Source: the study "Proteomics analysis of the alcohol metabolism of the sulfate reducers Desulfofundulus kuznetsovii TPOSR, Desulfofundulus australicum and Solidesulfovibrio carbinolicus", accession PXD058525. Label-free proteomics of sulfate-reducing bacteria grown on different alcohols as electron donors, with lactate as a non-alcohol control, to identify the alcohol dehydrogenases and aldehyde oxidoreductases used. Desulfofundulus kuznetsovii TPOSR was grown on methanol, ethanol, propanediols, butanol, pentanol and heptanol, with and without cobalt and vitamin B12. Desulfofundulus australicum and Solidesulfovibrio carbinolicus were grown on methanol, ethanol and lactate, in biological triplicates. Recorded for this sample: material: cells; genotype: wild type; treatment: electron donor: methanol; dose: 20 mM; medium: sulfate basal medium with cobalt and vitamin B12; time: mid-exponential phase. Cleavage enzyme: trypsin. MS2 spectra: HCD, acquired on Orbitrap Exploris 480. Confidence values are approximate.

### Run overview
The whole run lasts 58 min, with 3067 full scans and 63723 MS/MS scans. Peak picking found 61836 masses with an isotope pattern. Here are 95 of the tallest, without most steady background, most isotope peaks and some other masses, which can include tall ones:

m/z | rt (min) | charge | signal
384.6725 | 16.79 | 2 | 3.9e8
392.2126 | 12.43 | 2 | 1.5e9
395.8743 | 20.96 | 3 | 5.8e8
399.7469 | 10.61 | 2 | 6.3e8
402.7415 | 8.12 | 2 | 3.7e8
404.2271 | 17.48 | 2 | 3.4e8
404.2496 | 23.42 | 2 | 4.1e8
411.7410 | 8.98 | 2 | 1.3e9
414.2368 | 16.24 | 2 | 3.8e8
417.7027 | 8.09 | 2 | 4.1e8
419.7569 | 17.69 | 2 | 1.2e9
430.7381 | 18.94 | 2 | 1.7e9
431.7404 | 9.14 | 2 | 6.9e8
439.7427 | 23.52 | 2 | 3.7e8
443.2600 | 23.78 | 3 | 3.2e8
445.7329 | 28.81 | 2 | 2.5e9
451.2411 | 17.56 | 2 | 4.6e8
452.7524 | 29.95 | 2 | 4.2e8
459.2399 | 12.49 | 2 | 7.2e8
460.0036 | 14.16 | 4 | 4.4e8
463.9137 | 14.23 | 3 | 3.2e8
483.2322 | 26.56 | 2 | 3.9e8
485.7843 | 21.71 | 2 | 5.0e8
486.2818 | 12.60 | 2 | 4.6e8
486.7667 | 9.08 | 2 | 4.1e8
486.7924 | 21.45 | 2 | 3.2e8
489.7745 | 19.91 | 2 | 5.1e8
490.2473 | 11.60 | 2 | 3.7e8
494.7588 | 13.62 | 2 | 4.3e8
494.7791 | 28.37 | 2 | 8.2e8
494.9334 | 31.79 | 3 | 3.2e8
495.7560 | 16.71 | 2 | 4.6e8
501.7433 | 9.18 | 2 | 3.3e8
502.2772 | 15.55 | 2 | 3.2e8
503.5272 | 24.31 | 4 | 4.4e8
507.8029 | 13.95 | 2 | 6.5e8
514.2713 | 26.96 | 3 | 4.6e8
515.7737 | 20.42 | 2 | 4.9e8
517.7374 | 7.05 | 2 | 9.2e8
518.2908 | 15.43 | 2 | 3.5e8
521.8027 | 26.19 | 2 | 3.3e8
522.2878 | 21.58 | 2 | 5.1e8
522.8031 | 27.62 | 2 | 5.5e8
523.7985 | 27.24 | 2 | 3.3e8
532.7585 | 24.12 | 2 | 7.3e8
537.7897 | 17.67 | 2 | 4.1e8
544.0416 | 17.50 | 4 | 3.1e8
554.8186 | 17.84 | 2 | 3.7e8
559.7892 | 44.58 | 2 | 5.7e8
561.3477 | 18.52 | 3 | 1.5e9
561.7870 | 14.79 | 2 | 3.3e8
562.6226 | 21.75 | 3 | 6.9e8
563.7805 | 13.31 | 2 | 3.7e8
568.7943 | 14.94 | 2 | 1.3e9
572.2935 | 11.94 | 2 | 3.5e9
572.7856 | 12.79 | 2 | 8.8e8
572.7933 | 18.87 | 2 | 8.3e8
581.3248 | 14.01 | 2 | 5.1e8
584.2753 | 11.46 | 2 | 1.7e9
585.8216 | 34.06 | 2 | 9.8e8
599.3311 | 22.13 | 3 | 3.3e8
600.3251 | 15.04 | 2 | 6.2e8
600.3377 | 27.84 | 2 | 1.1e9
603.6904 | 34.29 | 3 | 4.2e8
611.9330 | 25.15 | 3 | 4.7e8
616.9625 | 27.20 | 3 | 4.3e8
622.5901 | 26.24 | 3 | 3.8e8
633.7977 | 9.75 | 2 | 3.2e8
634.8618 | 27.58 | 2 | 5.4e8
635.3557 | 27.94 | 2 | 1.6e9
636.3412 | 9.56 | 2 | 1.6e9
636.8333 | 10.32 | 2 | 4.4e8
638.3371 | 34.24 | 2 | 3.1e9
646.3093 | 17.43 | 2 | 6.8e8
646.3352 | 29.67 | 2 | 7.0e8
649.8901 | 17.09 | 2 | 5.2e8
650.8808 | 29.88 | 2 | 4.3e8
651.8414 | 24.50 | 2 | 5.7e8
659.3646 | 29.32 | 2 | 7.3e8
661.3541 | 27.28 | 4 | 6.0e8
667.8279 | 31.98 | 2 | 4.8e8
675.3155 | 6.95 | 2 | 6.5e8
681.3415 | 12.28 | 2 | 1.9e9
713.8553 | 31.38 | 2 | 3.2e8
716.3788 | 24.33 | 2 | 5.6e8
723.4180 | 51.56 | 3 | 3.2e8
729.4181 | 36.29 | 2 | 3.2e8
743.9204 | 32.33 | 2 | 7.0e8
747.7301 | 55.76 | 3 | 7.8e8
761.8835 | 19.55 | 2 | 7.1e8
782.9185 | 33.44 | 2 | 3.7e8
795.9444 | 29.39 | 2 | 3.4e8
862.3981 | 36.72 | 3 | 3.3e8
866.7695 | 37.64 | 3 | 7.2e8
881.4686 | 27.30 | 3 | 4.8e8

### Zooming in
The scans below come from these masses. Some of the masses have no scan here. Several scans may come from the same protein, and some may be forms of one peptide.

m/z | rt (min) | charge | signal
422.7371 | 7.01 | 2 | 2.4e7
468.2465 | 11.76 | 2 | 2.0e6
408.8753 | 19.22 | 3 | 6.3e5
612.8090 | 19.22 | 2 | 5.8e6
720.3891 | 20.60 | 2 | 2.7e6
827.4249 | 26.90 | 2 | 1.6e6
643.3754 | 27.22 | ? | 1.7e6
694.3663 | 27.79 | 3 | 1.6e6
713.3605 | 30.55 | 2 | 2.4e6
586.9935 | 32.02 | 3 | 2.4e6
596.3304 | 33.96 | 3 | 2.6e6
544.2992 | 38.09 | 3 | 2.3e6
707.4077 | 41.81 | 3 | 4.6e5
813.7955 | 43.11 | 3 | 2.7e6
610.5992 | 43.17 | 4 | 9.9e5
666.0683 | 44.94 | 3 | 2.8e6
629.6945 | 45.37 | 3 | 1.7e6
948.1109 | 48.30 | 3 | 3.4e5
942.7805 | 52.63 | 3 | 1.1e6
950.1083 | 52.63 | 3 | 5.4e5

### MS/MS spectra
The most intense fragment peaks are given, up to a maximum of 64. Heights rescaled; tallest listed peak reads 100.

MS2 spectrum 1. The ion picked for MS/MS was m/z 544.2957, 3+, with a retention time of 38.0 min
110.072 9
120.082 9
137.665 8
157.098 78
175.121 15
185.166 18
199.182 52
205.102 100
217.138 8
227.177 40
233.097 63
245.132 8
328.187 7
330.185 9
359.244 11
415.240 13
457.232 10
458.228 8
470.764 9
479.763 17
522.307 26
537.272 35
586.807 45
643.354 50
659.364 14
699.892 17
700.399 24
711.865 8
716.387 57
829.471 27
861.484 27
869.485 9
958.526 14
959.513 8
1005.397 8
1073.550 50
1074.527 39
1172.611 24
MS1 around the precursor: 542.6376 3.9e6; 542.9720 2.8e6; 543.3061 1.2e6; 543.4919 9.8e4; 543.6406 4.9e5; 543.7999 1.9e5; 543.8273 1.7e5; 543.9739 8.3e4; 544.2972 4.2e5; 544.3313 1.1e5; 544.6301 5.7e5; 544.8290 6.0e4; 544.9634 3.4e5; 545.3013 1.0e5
Explained peaks: a2 (205.102); b2 (233.097); y6 (716.387); IL-CO internal (199.182); y9 (1073.550); y11^2+ (643.354); y10^2+ (586.807); IL internal (227.177); y9^2+ (537.272); y7 (829.471); y4 (522.307); y12^2+ 13C (700.399); y10 (1172.611); y8^2+ (479.763); y12^2+ (699.892); y1 (175.121); y5 (659.364); y8 (958.526); y7^2+ (415.240); y3 (359.244); LVDE internal (457.232); y5^2+ (330.185); H immonium (110.072); y8-H2O^2+ (470.764); MI-CO internal (217.138); MI internal (245.132); LVD internal (328.187)
Candidates, best first:
1) TMILVDELGHYALR (high)
Protein: ImmA/IrrE family metallo-endopeptidase (C3Y92_06735, A0A4P6HIQ0, Solidesulfovibrio carbinolicus)

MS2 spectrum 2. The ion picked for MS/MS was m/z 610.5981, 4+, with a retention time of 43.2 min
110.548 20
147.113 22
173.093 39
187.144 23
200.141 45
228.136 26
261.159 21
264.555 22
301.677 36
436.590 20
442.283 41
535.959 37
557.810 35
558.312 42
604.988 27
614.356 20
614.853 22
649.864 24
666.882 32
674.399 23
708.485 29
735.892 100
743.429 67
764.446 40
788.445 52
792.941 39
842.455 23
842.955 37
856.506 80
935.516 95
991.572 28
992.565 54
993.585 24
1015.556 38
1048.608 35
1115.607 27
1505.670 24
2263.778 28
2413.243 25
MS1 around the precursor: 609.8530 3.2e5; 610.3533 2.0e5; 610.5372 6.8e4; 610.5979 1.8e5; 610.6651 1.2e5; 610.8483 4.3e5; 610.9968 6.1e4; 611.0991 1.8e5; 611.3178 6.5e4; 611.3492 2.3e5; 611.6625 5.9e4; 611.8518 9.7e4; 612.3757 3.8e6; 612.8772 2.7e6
Explained peaks: y14^2+ (735.892); b7 (856.506); b6 (743.429); y10^2+ 13C (558.312); y4 (442.283); y9 (1015.556); y10^2+ (557.810); y12^2+ (649.864); y11^2+ 13C (614.853); y11^2+ (614.356)
Candidates, best first:
1) YRNPVLILGDAIVGQMKEPVAR (fairly high)
Protein: 3-methyl-2-oxobutanoate dehydrogenase subunit beta (C3Y92_16765, A0A4P6HNH4, Solidesulfovibrio carbinolicus)

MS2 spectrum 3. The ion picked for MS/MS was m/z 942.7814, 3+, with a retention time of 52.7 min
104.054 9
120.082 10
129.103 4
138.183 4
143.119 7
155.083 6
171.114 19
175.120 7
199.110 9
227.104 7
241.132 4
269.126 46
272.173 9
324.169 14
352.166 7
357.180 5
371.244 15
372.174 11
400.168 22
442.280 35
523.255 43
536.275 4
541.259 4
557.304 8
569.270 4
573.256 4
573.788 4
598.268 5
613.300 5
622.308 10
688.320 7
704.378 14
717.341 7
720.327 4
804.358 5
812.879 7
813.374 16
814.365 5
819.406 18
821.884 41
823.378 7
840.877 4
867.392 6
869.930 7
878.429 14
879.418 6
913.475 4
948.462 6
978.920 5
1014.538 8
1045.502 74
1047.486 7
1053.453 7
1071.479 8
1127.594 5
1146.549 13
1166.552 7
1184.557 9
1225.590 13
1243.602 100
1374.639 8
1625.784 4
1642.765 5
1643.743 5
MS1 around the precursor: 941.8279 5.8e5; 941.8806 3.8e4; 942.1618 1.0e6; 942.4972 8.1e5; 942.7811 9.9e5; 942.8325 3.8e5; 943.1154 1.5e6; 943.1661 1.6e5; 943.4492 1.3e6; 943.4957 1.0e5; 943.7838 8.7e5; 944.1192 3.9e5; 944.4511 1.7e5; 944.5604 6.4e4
Explained peaks: y11 (1243.602); y9 (1045.502); PGN internal (269.126); y9^2+ (523.255); y15^2+ (821.884); y4 (442.280); PGNM internal (400.168); b2 (171.114); y7 (819.406); y15-NH3^2+ (813.374); y3 (371.244); y16^2+ (878.429); y6 (704.378); y11-H2O (1225.590); y10 (1146.549); F immonium (120.082); y11^2+ (622.308); PT internal (199.110); M immonium (104.054); b10 (1071.479); y5 (557.304); y12 (1374.639); y1 (175.120); FFG internal (352.166); y15-H2O^2+ (812.879); b11-H2O (1166.552); a2 (143.119); PE internal (227.104); PG internal (155.083); b8 (867.392); b4 (357.180); PGNMPT internal (598.268); y11-H2O^2+ (613.300); y15 (1642.765); b6 (573.256); b7 (720.327)
Candidates, best first:
1) GLADSEFFGFLPGNMPTPEDFDAPVR (high)
Protein: 3-methyl-2-oxobutanoate dehydrogenase subunit beta (C3Y92_16765, A0A4P6HNH4, Solidesulfovibrio carbinolicus)

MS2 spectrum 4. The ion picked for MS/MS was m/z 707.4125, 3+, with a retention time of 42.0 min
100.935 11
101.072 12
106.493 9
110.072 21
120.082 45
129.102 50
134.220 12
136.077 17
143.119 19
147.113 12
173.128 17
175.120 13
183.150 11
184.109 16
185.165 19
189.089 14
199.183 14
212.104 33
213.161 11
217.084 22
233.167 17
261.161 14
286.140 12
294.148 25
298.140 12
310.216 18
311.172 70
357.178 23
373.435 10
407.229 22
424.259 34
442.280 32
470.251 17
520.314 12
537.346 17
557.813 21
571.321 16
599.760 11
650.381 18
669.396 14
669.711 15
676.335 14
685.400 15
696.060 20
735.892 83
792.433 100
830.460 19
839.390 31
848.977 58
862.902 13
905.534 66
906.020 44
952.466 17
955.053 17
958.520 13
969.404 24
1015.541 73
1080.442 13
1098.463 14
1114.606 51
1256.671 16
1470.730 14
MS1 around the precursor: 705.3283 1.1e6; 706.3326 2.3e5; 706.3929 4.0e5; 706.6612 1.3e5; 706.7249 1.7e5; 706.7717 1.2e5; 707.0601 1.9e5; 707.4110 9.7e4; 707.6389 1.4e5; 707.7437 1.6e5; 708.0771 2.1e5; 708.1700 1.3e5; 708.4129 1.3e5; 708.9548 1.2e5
Against scan 2, the neutral mass is about 319.15 Da lighter. The peaks in common include that scan's y4, y9, y10^2+ and y14^2+. Moved by the same mass: scan 2's b7 to 537.346 (b5 here).
Explained peaks: y15^2+ (792.433); y14^2+ (735.892); y9 (1015.541); b3 (311.172); y17^2+ (905.534); y16^2+ (848.977); y10 (1114.606); b4 (424.259); b2 (212.104); y4 (442.280); b3-NH3 (294.148); LGDA internal (357.178); b4-NH3 (407.229); y10^2+ (557.813); VL-CO internal (185.165); y7 (830.460); PVL internal (310.216); b5 (537.346); y18^2+ (955.053); y5 (571.321); a2 (184.109); y1 (175.120); y8 (958.520); Q immonium (101.072); b5-NH3 (520.314); LGD internal (286.140); VL internal (213.161)
Candidates, best first:
1) NPVLILGDAIVGQMKEPVAR (fairly high)
Protein: 3-methyl-2-oxobutanoate dehydrogenase subunit beta (C3Y92_16765, A0A4P6HNH4, Solidesulfovibrio carbinolicus)

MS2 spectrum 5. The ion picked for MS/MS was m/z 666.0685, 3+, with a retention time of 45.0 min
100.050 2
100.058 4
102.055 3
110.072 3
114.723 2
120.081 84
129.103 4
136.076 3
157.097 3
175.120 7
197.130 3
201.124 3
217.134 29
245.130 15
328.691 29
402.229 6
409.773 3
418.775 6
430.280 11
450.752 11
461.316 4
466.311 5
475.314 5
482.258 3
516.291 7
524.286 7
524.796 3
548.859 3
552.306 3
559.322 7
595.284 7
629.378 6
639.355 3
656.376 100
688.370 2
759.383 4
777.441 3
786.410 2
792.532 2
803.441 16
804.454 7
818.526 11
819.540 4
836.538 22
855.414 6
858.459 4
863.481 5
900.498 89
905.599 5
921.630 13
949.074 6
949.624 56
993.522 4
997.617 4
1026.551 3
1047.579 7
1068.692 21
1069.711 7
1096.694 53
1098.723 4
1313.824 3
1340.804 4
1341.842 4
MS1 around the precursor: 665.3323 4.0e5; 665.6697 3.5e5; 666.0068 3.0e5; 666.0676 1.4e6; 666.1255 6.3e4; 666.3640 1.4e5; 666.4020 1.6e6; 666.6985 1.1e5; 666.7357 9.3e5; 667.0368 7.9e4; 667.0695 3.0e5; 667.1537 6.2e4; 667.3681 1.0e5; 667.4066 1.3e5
Explained peaks: y6 (656.376); y8 (900.498); F immonium (120.081); b9 (949.624); b10 (1096.694); y6^2+ (328.691); FP-CO internal (217.134); b8 (836.538); a10 (1068.692); y7 (803.441); FP internal (245.130); a9 (921.630); b8-H2O (818.526); y4 (430.280); y8^2+ (450.752); y5 (559.322); y9^2+ (524.286); y1 (175.120); b8^2+ (418.775); y7^2+ (402.229); b9^2+ (475.314); b9-H2O^2+ (466.311); a2 (129.103); b12 (1340.804); PV internal (197.130); y6-NH3 (639.355); b8-H2O^2+ (409.773); E immonium (102.055); VT internal (201.124); b2 (157.097); y7-NH3 (786.410)
Candidates, best first:
1) VGLLRPVTLFPFPEAALR (high)
Protein: 3-methyl-2-oxobutanoate dehydrogenase subunit beta (C3Y92_16765, A0A4P6HNH4, Solidesulfovibrio carbinolicus)
Likely co-fragmented peptide: THNLEPYFESFINNLR (3+), giving y4 (516.291); b5 (595.284); y5 (629.378); y7 (863.481)

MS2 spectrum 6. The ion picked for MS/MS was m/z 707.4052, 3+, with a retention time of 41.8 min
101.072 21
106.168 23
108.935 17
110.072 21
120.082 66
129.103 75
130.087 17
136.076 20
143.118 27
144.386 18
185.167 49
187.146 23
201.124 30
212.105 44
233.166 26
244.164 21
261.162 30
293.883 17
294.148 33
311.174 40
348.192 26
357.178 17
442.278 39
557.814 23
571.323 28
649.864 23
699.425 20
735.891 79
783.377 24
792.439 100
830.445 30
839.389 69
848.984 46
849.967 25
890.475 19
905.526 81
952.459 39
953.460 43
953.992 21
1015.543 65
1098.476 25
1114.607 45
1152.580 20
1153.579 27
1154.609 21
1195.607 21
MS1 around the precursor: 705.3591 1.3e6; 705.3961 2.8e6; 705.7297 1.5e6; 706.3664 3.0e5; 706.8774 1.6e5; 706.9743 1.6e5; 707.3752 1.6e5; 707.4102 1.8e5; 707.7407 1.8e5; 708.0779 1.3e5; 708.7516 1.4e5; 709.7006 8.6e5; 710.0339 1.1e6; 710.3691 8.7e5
The same precursor as scan 4 and at about the same time. Shared peaks include that scan's y7, y9, y10, y10^2+, y14^2+, y15^2+, y16^2+ and y17^2+.
Explained peaks: y15^2+ (792.439); y17^2+ (905.526); y14^2+ (735.891); y9 (1015.543); y16^2+ (848.984); y10 (1114.607); b2 (212.105); b3 (311.174); y4 (442.278); b3-NH3 (294.148); y7 (830.445); y5 (571.323); y12^2+ (649.864); y10^2+ (557.814); Q immonium (101.072); y6 (699.425); LGDA internal (357.178)
Candidates, best first:
1) NPVLILGDAIVGQMKEPVAR (high)
Protein: 3-methyl-2-oxobutanoate dehydrogenase subunit beta (C3Y92_16765, A0A4P6HNH4, Solidesulfovibrio carbinolicus)

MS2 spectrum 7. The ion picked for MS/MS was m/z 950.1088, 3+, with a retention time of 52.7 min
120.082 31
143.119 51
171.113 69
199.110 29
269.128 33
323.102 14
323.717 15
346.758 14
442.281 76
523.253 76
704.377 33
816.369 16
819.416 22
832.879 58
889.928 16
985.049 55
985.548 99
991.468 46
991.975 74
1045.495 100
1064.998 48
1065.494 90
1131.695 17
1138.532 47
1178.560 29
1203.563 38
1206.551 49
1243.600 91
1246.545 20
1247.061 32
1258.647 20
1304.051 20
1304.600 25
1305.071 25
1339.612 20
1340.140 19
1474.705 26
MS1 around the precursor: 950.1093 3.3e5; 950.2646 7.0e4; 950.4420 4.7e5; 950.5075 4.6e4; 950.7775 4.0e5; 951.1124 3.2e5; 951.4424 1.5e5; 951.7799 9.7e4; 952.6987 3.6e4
Explained peaks: -
Candidates, best first: no peptide assigned

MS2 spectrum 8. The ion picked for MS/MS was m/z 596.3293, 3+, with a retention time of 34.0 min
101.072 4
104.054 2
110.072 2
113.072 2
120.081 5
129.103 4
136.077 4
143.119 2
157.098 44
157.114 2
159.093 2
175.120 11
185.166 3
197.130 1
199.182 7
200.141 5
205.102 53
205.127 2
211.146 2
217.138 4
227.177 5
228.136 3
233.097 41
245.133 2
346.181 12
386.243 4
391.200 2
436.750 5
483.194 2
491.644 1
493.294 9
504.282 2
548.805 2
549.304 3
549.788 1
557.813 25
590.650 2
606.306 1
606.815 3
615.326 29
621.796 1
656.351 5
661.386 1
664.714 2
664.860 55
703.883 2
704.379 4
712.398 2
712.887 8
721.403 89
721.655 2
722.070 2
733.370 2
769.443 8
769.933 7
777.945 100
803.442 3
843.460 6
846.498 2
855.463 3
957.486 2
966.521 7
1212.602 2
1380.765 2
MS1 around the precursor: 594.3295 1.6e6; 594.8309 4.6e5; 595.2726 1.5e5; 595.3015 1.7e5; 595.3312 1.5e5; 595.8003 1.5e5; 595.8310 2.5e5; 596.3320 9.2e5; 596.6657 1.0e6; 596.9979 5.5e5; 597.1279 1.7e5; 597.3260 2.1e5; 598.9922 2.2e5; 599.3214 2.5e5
Compared with scan 1, the neutral mass is about 156.10 Da heavier. Shared peaks include that scan's b2 and y1. Moved by the same mass, divided by the ion's charge: scan 1's y7^2+ to 493.294 (y8^2+ here), y8^2+ to 557.813 (y9^2+ here), y9^2+ to 615.326 (y10^2+ here), y10^2+ to 664.860 (y11^2+ here), y11^2+ to 721.403 (y12^2+ here).
Explained peaks: y13^2+ (777.945); y12^2+ (721.403); y11^2+ (664.860); a2 (205.102); b2 (233.097); y10^2+ (615.326); y9^2+ (557.813); b3 (346.181); y1 (175.120); y8^2+ (493.294); y12-NH3^2+ (712.887); IL-CO internal (199.182); y14^2+ (843.460); y7^2+ (436.750); y11-NH3^2+ (656.351); IL internal (227.177); MI-CO internal (217.138); Y immonium (136.077); y10-NH3^2+ (606.815); y9-NH3^2+ (549.304); y7-NH3 (855.463); M immonium (104.054); H immonium (110.072); y12-H2O^2+ (712.398); y9-H2O^2+ (548.805); MI internal (245.133); parent-NH3^3+ (590.650); y5-NH3 (661.386)
Candidates, best first:
1) TMILVDELGHYALRR (high)
Protein: ImmA/IrrE family metallo-endopeptidase (C3Y92_06735, A0A4P6HIQ0, Solidesulfovibrio carbinolicus)

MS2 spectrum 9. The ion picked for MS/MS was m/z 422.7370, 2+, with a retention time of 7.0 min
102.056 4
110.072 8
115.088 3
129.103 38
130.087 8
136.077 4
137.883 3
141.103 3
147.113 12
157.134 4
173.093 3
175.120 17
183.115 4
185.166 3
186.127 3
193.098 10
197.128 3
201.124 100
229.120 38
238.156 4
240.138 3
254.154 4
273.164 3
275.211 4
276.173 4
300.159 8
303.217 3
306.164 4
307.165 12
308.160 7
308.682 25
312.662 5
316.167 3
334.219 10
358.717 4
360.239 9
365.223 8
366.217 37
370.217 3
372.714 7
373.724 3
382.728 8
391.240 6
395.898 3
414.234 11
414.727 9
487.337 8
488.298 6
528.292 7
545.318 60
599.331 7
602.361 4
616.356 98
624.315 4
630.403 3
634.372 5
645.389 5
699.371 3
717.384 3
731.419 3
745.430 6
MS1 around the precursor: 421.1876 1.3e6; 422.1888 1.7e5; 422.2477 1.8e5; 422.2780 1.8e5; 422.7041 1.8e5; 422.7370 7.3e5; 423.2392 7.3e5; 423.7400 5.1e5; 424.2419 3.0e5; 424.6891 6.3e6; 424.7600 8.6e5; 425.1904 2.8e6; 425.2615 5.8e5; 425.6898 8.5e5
Explained peaks: a2 (201.124); y6 (616.356); y5 (545.318); b2 (229.120); y6^2+ (308.682); y1 (175.120); y3 (360.239); b3 (300.159); y7^2+ (365.223); y5-NH3 (528.292); y6-NH3 (599.331); y4 (488.298); y5^2+ (273.164); y2 (303.217); GK internal (186.127)
Candidates, best first:
1) DLAGQGKR (high)
Protein: 3-methyl-2-oxobutanoate dehydrogenase subunit beta (C3Y92_16765, A0A4P6HNH4, Solidesulfovibrio carbinolicus)

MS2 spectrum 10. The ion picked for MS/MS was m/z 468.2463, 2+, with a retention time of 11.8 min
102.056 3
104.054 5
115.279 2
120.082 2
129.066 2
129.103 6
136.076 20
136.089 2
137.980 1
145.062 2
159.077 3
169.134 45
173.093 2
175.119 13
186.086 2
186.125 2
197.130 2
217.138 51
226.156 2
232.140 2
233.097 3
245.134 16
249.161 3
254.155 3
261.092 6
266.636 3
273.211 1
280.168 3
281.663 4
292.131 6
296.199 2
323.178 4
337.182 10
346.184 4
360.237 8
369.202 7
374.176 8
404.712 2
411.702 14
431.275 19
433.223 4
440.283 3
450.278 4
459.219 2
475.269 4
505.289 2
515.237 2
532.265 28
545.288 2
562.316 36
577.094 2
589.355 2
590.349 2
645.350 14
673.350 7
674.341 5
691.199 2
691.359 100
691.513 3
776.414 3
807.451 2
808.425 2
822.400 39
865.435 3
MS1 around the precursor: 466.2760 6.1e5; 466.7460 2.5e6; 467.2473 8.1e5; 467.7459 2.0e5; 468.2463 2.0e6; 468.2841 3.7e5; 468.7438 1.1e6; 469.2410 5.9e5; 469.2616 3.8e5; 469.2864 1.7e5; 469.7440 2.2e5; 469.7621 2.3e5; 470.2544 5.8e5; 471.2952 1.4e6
Explained peaks: y6 (691.359); a2 (217.138); y7 (822.400); y5 (562.316); y4 (431.275); b2 (245.134); y7^2+ (411.702); y1 (175.119); y6-H2O^2+ (337.182); b3 (374.176); y3 (360.237); y6-H2O (673.350); ME internal (261.092); M immonium (104.054); y6^2+ (346.184); y5^2+ (281.663); E immonium (102.056); ME-CO internal (233.097); GK internal (186.125); y5-NH3 (545.288); AG internal (129.066)
Candidates, best first:
1) LMEMAGKR (high)
Protein: ImmA/IrrE family metallo-endopeptidase (C3Y92_06735, A0A4P6HIQ0, Solidesulfovibrio carbinolicus)

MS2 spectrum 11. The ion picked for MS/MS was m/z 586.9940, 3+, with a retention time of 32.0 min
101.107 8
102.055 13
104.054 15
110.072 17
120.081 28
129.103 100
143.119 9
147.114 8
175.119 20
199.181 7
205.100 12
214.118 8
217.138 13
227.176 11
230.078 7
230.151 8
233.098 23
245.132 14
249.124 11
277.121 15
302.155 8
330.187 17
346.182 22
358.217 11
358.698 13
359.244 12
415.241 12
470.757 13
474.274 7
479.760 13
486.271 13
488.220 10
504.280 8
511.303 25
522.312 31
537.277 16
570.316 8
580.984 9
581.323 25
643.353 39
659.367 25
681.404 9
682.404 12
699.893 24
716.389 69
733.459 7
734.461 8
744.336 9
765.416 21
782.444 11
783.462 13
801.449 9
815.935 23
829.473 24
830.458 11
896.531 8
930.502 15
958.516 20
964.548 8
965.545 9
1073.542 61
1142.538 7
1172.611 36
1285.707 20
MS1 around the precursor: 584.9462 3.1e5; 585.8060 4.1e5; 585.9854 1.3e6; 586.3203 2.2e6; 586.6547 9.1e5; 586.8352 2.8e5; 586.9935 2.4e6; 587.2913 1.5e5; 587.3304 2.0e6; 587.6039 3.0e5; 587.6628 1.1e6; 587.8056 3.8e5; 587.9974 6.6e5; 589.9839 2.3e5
Against scan 1, this peptide measures about 128.09 Da heavier. The peaks in common include scan 1's y7^2+, y8, y8^2+, y9, y9^2+, y10, y11^2+ and y12^2+.
Explained peaks: y6 (716.389); y9 (1073.542); y11^2+ (643.353); y10 (1172.611); y4 (522.312); y5 (659.367); parent-NH3^3+ (581.323); y12^2+ (699.893); y7 (829.473); y14^2+ (815.935); TM internal (233.098); TMI internal (346.182); y13^2+ (765.416); y1 (175.119); y8 (958.516); y11 (1285.707); H immonium (110.072); y5^2+ (330.187); y9^2+ (537.277); M immonium (104.054); b8 (930.502); MI internal (245.132); y6^2+ (358.698); y8-H2O^2+ (470.757); MI-CO internal (217.138); y8^2+ (479.760); E immonium (102.055); y7^2+ (415.241); y3 (359.244); TM-CO internal (205.100); MIL internal (358.217); IL internal (227.176); parent-H2O^3+ (580.984); b7 (801.449); a1 (101.107); b2 (230.151); b4 (474.274); IL-CO internal (199.181)
Candidates, best first:
1) KTMILVDELGHYALR (high)
Protein: ImmA/IrrE family metallo-endopeptidase (C3Y92_06735, A0A4P6HIQ0, Solidesulfovibrio carbinolicus)

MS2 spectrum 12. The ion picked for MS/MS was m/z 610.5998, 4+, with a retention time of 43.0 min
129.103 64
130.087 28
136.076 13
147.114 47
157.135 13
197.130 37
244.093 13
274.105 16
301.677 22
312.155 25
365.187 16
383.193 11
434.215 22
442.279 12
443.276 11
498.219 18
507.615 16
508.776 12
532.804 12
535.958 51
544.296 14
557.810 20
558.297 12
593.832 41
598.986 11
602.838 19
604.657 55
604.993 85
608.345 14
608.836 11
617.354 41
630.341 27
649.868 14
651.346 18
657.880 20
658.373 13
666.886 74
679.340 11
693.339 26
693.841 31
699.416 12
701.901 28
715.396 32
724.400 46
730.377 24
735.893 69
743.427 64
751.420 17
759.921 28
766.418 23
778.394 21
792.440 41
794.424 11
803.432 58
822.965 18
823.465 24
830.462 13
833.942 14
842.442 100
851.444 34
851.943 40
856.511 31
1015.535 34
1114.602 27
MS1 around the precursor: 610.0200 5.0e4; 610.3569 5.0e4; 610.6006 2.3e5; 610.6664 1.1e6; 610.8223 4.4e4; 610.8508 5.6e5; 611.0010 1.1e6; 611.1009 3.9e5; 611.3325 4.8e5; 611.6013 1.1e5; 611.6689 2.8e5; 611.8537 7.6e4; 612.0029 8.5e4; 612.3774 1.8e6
Same precursor as scan 2 and at about the same time. Shared peaks include that scan's b6, b7, y4, y9, y10^2+, y12^2+ and y14^2+.
Explained peaks: y14^2+ (735.893); b6 (743.427); y15^2+ (792.440); y9 (1015.535); b7 (856.511); y10 (1114.602); b5 (630.341); b3 (434.215); y10^2+ (557.810); y12^2+ (649.868); y7 (830.462); GDA internal (244.093); Y immonium (136.076); y4 (442.279); y6 (699.416)
Candidates, best first:
1) YRNPVLILGDAIVGQMKEPVAR (high)
Protein: 3-methyl-2-oxobutanoate dehydrogenase subunit beta (C3Y92_16765, A0A4P6HNH4, Solidesulfovibrio carbinolicus)

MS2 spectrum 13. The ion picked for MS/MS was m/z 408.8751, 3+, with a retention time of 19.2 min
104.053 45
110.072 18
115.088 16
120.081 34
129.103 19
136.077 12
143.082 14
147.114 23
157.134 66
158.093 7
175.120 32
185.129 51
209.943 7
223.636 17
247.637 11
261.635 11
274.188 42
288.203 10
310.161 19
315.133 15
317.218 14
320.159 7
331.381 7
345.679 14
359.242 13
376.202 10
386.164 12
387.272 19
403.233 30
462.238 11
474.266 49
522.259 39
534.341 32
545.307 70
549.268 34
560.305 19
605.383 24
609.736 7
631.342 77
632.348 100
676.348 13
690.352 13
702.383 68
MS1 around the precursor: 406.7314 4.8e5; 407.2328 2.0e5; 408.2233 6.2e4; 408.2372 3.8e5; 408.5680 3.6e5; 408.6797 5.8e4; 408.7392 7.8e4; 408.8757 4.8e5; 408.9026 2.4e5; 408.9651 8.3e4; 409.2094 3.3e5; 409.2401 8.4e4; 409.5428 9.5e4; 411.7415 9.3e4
Explained peaks: y5 (545.307); y4 (474.266); M immonium (104.053); y2 (274.188); b5 (549.268); y1 (175.120); y3 (403.233); y6 (676.348); Y immonium (136.077); y1-NH3 (158.093)
Candidates, best first:
1) DKYAAMAAEVR (high)
Protein: 3-methyl-2-oxobutanoate dehydrogenase subunit beta (C3Y92_16765, A0A4P6HNH4, Solidesulfovibrio carbinolicus)
Likely co-fragmented peptide: HRPMPAFIVR (3+), giving y3 (387.272); b4 (522.259); y4 (534.341); y5 (605.383); b6 (690.352)

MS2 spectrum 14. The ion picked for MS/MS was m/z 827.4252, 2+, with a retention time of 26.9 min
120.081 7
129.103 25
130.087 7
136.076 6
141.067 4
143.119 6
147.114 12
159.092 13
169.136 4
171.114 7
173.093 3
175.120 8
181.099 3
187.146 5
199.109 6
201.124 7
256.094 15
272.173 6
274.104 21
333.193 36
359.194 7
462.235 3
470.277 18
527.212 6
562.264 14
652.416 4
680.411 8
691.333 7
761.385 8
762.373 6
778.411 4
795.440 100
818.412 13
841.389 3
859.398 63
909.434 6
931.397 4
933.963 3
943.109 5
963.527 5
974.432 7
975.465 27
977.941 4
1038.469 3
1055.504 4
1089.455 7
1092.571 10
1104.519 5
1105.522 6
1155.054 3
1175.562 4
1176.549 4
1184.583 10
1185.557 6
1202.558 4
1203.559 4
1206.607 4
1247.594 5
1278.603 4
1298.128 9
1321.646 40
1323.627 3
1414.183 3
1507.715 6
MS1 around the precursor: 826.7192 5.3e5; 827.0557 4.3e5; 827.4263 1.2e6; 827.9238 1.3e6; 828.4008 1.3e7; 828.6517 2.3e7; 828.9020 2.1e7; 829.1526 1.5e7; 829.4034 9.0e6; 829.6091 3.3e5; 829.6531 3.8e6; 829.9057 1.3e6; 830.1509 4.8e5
Explained peaks: b7 (795.440); y8 (859.398); b13 (1321.646); y2 (333.193); y1-H2O (129.103); b4 (470.277); y5 (562.264); W immonium (159.092); parent-H2O^2+ (818.412); y1 (147.114); b10 (1092.571); b6 (680.411); y1-NH3 (130.087); y9 (974.432); PAEGGD internal (527.212); b14 (1507.715); b9 (963.527); b12 (1206.607); b7-NH3 (778.411); a6 (652.416); y8-H2O (841.389)
Candidates, best first:
1) REALPIDPAEGGDWK (high)
Protein: 3-methyl-2-oxobutanoate dehydrogenase subunit beta (C3Y92_16765, A0A4P6HNH4, Solidesulfovibrio carbinolicus)

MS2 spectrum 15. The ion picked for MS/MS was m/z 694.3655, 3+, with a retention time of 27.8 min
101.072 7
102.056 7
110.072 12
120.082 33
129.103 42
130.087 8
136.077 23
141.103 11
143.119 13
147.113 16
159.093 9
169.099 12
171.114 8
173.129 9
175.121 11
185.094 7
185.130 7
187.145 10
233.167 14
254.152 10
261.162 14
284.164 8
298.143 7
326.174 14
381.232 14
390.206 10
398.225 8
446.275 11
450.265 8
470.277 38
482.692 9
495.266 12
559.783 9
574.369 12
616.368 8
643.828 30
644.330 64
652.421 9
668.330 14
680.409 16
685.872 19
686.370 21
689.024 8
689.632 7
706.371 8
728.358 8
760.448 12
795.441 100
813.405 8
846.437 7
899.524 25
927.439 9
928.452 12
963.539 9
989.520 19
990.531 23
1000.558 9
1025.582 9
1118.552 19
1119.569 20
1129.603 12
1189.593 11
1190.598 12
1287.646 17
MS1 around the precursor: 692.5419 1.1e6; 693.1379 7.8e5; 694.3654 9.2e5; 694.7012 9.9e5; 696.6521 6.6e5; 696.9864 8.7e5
Against scan 14, this peptide measures about 427.24 Da heavier. The peaks in common include scan 14's b4, b6, b7 and b9. Shifted by that mass: that scan's y2 to 760.448 (y6 here), y5 to 989.520 (y9 here).
Explained peaks: b7 (795.441); b4 (470.277); y12^2+ (643.828); y9 13C (990.531); y9 (989.520); y10 (1118.552); b6 (680.409); PID internal (326.174); y6 (760.448); y11 13C (1190.598); y5 (574.369); y9^2+ (495.266); y4 (446.275); y1 (175.121); y11 (1189.593); W immonium (159.093); b9 (963.539); a6 (652.421); y10^2+ (559.783); b5^2+ (284.164); b7^2+ (398.225); PAE internal (298.143); E immonium (102.056)
Candidates, best first:
1) REALPIDPAEGGDWKLTGR (high)
Protein: 3-methyl-2-oxobutanoate dehydrogenase subunit beta (C3Y92_16765, A0A4P6HNH4, Solidesulfovibrio carbinolicus)

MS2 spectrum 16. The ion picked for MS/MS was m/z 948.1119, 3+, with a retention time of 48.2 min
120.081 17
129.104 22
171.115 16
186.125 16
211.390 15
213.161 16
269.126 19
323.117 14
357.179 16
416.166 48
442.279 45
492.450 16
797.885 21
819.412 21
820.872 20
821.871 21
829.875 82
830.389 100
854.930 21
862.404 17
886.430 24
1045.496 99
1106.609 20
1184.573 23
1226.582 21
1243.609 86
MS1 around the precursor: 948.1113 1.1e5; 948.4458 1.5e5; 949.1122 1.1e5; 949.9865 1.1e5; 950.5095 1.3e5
Relative to scan 3, this peptide measures about 15.99 Da heavier. Recurring here: scan 3's b2, b4, y4, y7, y9 and y11. Moved by the same mass, divided by the ion's charge: scan 3's y15^2+ to 829.875, y16^2+ to 886.430.
Explained peaks: y9 (1045.496); y11 (1243.609); y15^2+ (829.875); PGNM(+15.99) internal (416.166); y4 (442.279); y16^2+ (886.430); b11 (1184.573); y11-NH3 (1226.582); y7 (819.412); y15-CH4SO^2+ (797.885); y15-H2O^2+ (820.872); PGN internal (269.126); F immonium (120.081); b4 (357.179); b2 (171.115); y3^2+ (186.125)
Candidates, best first:
1) GLADSEFFGFLPGNM(+15.99)PTPEDFDAPVR (fairly high)
Protein: 3-methyl-2-oxobutanoate dehydrogenase subunit beta (C3Y92_16765, A0A4P6HNH4, Solidesulfovibrio carbinolicus)

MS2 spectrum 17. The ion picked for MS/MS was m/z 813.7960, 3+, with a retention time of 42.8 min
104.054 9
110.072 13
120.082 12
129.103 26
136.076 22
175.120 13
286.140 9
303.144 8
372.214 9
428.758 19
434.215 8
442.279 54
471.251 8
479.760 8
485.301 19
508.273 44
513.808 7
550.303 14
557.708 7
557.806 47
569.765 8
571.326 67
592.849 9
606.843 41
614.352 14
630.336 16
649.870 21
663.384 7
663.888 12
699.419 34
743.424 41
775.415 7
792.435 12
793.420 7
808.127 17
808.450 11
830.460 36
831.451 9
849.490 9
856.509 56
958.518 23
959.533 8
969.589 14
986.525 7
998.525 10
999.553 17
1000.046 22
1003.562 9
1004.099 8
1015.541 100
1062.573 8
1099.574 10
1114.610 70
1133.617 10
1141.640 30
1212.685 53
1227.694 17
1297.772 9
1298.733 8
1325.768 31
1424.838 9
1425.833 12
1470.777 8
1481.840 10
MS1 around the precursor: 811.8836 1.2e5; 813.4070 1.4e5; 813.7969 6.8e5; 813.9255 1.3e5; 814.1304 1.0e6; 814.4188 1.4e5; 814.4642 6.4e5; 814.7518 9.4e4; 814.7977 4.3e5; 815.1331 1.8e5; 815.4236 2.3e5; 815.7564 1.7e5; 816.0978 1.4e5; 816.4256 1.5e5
Same neutral mass as scan 2, at another charge and at about the same time. Shared peaks include scan 2's b6, b7, y4, y9, y10^2+, y11^2+ and y12^2+.
Explained peaks: y9 (1015.541); y10 (1114.610); y5 (571.326); b7 (856.509); y4 (442.279); b11 (1212.685); y10^2+ (557.806); y9^2+ (508.273); b6 (743.424); b11^2+ (606.843); y7 (830.460); y6 (699.419); b12 (1325.768); b10 (1141.640); y8 (958.518); Y immonium (136.076); y12^2+ (649.870); b8^2+ (485.301); b7^2+ (428.758); parent-NH3^3+ (808.127); y11 (1227.694); b18^2+ (999.553); b5 (630.336); y11^2+ (614.352); b8 (969.589); y1 (175.120); y15^2+ (792.435); b13 13C (1425.833); b14 (1481.840); y9-NH3 (998.525); b13 (1424.838); a12 (1297.772); b6^2+ (372.214); LGD internal (286.140); M immonium (104.054); b2-NH3 (303.144); y8^2+ (479.760); y14 (1470.777); b3 (434.215); y8-NH3^2+ (471.251); y12 (1298.733); b9^2+ (513.808); b12^2+ (663.384)
Candidates, best first:
1) YRNPVLILGDAIVGQMKEPVAR (high)
Protein: 3-methyl-2-oxobutanoate dehydrogenase subunit beta (C3Y92_16765, A0A4P6HNH4, Solidesulfovibrio carbinolicus)

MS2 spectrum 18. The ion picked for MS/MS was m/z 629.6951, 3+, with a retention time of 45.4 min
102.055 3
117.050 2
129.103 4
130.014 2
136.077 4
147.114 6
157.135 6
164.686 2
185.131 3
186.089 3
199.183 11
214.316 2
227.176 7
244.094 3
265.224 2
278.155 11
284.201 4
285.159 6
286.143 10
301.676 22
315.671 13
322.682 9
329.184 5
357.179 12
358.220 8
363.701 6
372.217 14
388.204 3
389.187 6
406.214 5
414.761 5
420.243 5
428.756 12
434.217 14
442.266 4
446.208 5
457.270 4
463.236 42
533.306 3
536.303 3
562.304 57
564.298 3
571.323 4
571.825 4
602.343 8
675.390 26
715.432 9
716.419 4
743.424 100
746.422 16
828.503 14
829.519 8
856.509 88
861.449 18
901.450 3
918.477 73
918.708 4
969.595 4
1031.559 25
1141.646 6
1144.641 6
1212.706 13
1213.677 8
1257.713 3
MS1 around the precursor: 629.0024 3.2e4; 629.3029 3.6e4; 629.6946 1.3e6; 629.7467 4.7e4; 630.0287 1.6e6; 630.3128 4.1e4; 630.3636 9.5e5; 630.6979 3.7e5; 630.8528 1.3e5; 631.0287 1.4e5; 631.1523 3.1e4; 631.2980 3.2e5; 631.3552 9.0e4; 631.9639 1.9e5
Compared with scan 17, this peptide measures about 552.30 Da lighter. Recurring here: that scan's b3, b6, b6^2+, b7, b7^2+, b8 and b10. Shifted by that mass: scan 17's y6 to 147.114 (y1 here), y7 to 278.155 (y2 here), y8 to 406.214 (y3 here), y9 to 463.236 (y4 here), y10 to 562.304 (y5 here).
Explained peaks: b6 (743.424); b7 (856.509); y9 (918.477); y5 (562.304); y4 (463.236); y6 (675.390); y10 (1031.559); y8 (861.449); y7 (746.422); b6^2+ (372.217); b3 (434.217); b5^2+ (315.671); b7^2+ (428.756); LGDA internal (357.179); LI-CO internal (199.183); y2 (278.155); LGD internal (286.143); a6 (715.432); LI internal (227.176); b10 (1141.646); b6-NH3^2+ (363.701); y1 (147.114); y11 (1144.641); AI-CO internal (157.135); VGQ internal (285.159); y3-NH3 (389.187); b7-NH3^2+ (420.243); y4-NH3 (446.208); y3 (406.214); b8 (969.595); b10^2+ 13C (571.825); y1-H2O (129.103); ILG internal (284.201); b10^2+ (571.323); Y immonium (136.077); GQ internal (186.089); GDA internal (244.094); AI internal (185.131); y3-H2O (388.204); y9-NH3 (901.450)
Candidates, best first:
1) YRNPVLILGDAIVGQMK (high)
Protein: 3-methyl-2-oxobutanoate dehydrogenase subunit beta (C3Y92_16765, A0A4P6HNH4, Solidesulfovibrio carbinolicus)

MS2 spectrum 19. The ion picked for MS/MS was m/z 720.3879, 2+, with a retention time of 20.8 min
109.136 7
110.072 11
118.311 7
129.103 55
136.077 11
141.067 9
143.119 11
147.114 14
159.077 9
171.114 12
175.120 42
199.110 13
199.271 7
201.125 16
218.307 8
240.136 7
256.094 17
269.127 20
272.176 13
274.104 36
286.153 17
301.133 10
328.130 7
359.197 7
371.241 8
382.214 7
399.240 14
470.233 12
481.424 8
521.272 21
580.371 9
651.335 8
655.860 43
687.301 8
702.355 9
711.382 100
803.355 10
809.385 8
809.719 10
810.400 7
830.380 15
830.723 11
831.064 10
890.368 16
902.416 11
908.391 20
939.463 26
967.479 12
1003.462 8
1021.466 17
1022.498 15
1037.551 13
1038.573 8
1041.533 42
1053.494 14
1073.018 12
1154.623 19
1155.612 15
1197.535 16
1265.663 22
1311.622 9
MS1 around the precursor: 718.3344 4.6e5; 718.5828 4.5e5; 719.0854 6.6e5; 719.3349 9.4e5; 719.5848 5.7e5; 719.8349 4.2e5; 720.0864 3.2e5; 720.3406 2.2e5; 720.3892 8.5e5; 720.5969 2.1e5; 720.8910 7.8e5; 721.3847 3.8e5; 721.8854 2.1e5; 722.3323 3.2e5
Explained peaks: parent-H2O^2+ (711.382); y12^2+ (655.860); y10 (1041.533); y1 (175.120); b12 (1265.663); y10^2+ (521.272); b2-NH3 (269.127); y11 (1154.623); b2 (286.153); b3 (399.240); b10 (1037.551); a3 (371.241); b8 (810.400); b3-NH3 (382.214)
Candidates, best first:
1) ERLPGGAENLVER (high)
Protein: ImmA/IrrE family metallo-endopeptidase (C3Y92_06735, A0A4P6HIQ0, Solidesulfovibrio carbinolicus)

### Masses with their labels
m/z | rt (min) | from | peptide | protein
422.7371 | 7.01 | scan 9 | DLAGQGKR | 3-methyl-2-oxobutanoate dehydrogenase subunit beta (A0A4P6HNH4)
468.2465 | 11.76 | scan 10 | LMEMAGKR | ImmA/IrrE family metallo-endopeptidase (A0A4P6HIQ0)
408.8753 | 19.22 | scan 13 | DKYAAMAAEVR | 3-methyl-2-oxobutanoate dehydrogenase subunit beta (A0A4P6HNH4)
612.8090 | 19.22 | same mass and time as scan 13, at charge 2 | DKYAAMAAEVR | 3-methyl-2-oxobutanoate dehydrogenase subunit beta (A0A4P6HNH4)
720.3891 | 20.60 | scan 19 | ERLPGGAENLVER | ImmA/IrrE family metallo-endopeptidase (A0A4P6HIQ0)
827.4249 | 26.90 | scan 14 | REALPIDPAEGGDWK | 3-methyl-2-oxobutanoate dehydrogenase subunit beta (A0A4P6HNH4)
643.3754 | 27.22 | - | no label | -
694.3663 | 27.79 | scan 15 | REALPIDPAEGGDWKLTGR | 3-methyl-2-oxobutanoate dehydrogenase subunit beta (A0A4P6HNH4)
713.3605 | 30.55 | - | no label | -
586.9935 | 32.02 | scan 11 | KTMILVDELGHYALR | ImmA/IrrE family metallo-endopeptidase (A0A4P6HIQ0)
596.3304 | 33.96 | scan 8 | TMILVDELGHYALRR | ImmA/IrrE family metallo-endopeptidase (A0A4P6HIQ0)
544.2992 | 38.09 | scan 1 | TMILVDELGHYALR | ImmA/IrrE family metallo-endopeptidase (A0A4P6HIQ0)
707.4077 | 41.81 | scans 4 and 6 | NPVLILGDAIVGQMKEPVAR | 3-methyl-2-oxobutanoate dehydrogenase subunit beta (A0A4P6HNH4)
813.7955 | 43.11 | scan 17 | YRNPVLILGDAIVGQMKEPVAR | 3-methyl-2-oxobutanoate dehydrogenase subunit beta (A0A4P6HNH4)
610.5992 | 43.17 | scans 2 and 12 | YRNPVLILGDAIVGQMKEPVAR | 3-methyl-2-oxobutanoate dehydrogenase subunit beta (A0A4P6HNH4)
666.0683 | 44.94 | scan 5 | VGLLRPVTLFPFPEAALR | 3-methyl-2-oxobutanoate dehydrogenase subunit beta (A0A4P6HNH4)
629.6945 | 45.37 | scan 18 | YRNPVLILGDAIVGQMK | 3-methyl-2-oxobutanoate dehydrogenase subunit beta (A0A4P6HNH4)
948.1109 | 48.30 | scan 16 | GLADSEFFGFLPGNM(+15.99)PTPEDFDAPVR | 3-methyl-2-oxobutanoate dehydrogenase subunit beta (A0A4P6HNH4)
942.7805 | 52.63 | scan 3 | GLADSEFFGFLPGNMPTPEDFDAPVR | 3-methyl-2-oxobutanoate dehydrogenase subunit beta (A0A4P6HNH4)
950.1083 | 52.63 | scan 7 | no label | -

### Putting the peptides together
- Scans 1, 8, 10, 11 and 19: 5 peptides of ImmA/IrrE family metallo-endopeptidase (C3Y92_06735, A0A4P6HIQ0, Solidesulfovibrio carbinolicus). These scans cover residues 8-15, 52-67 and 73-85 of its 133 residues.
- Scans 2, 3, 4, 5, 6, 9, 12, 13, 14, 15, 16, 17 and 18: 9 peptides of 3-methyl-2-oxobutanoate dehydrogenase subunit beta (C3Y92_16765, A0A4P6HNH4, Solidesulfovibrio carbinolicus). These scans cover residues 162-202, 229-239, 276-301 and 322-347 of its 353 residues.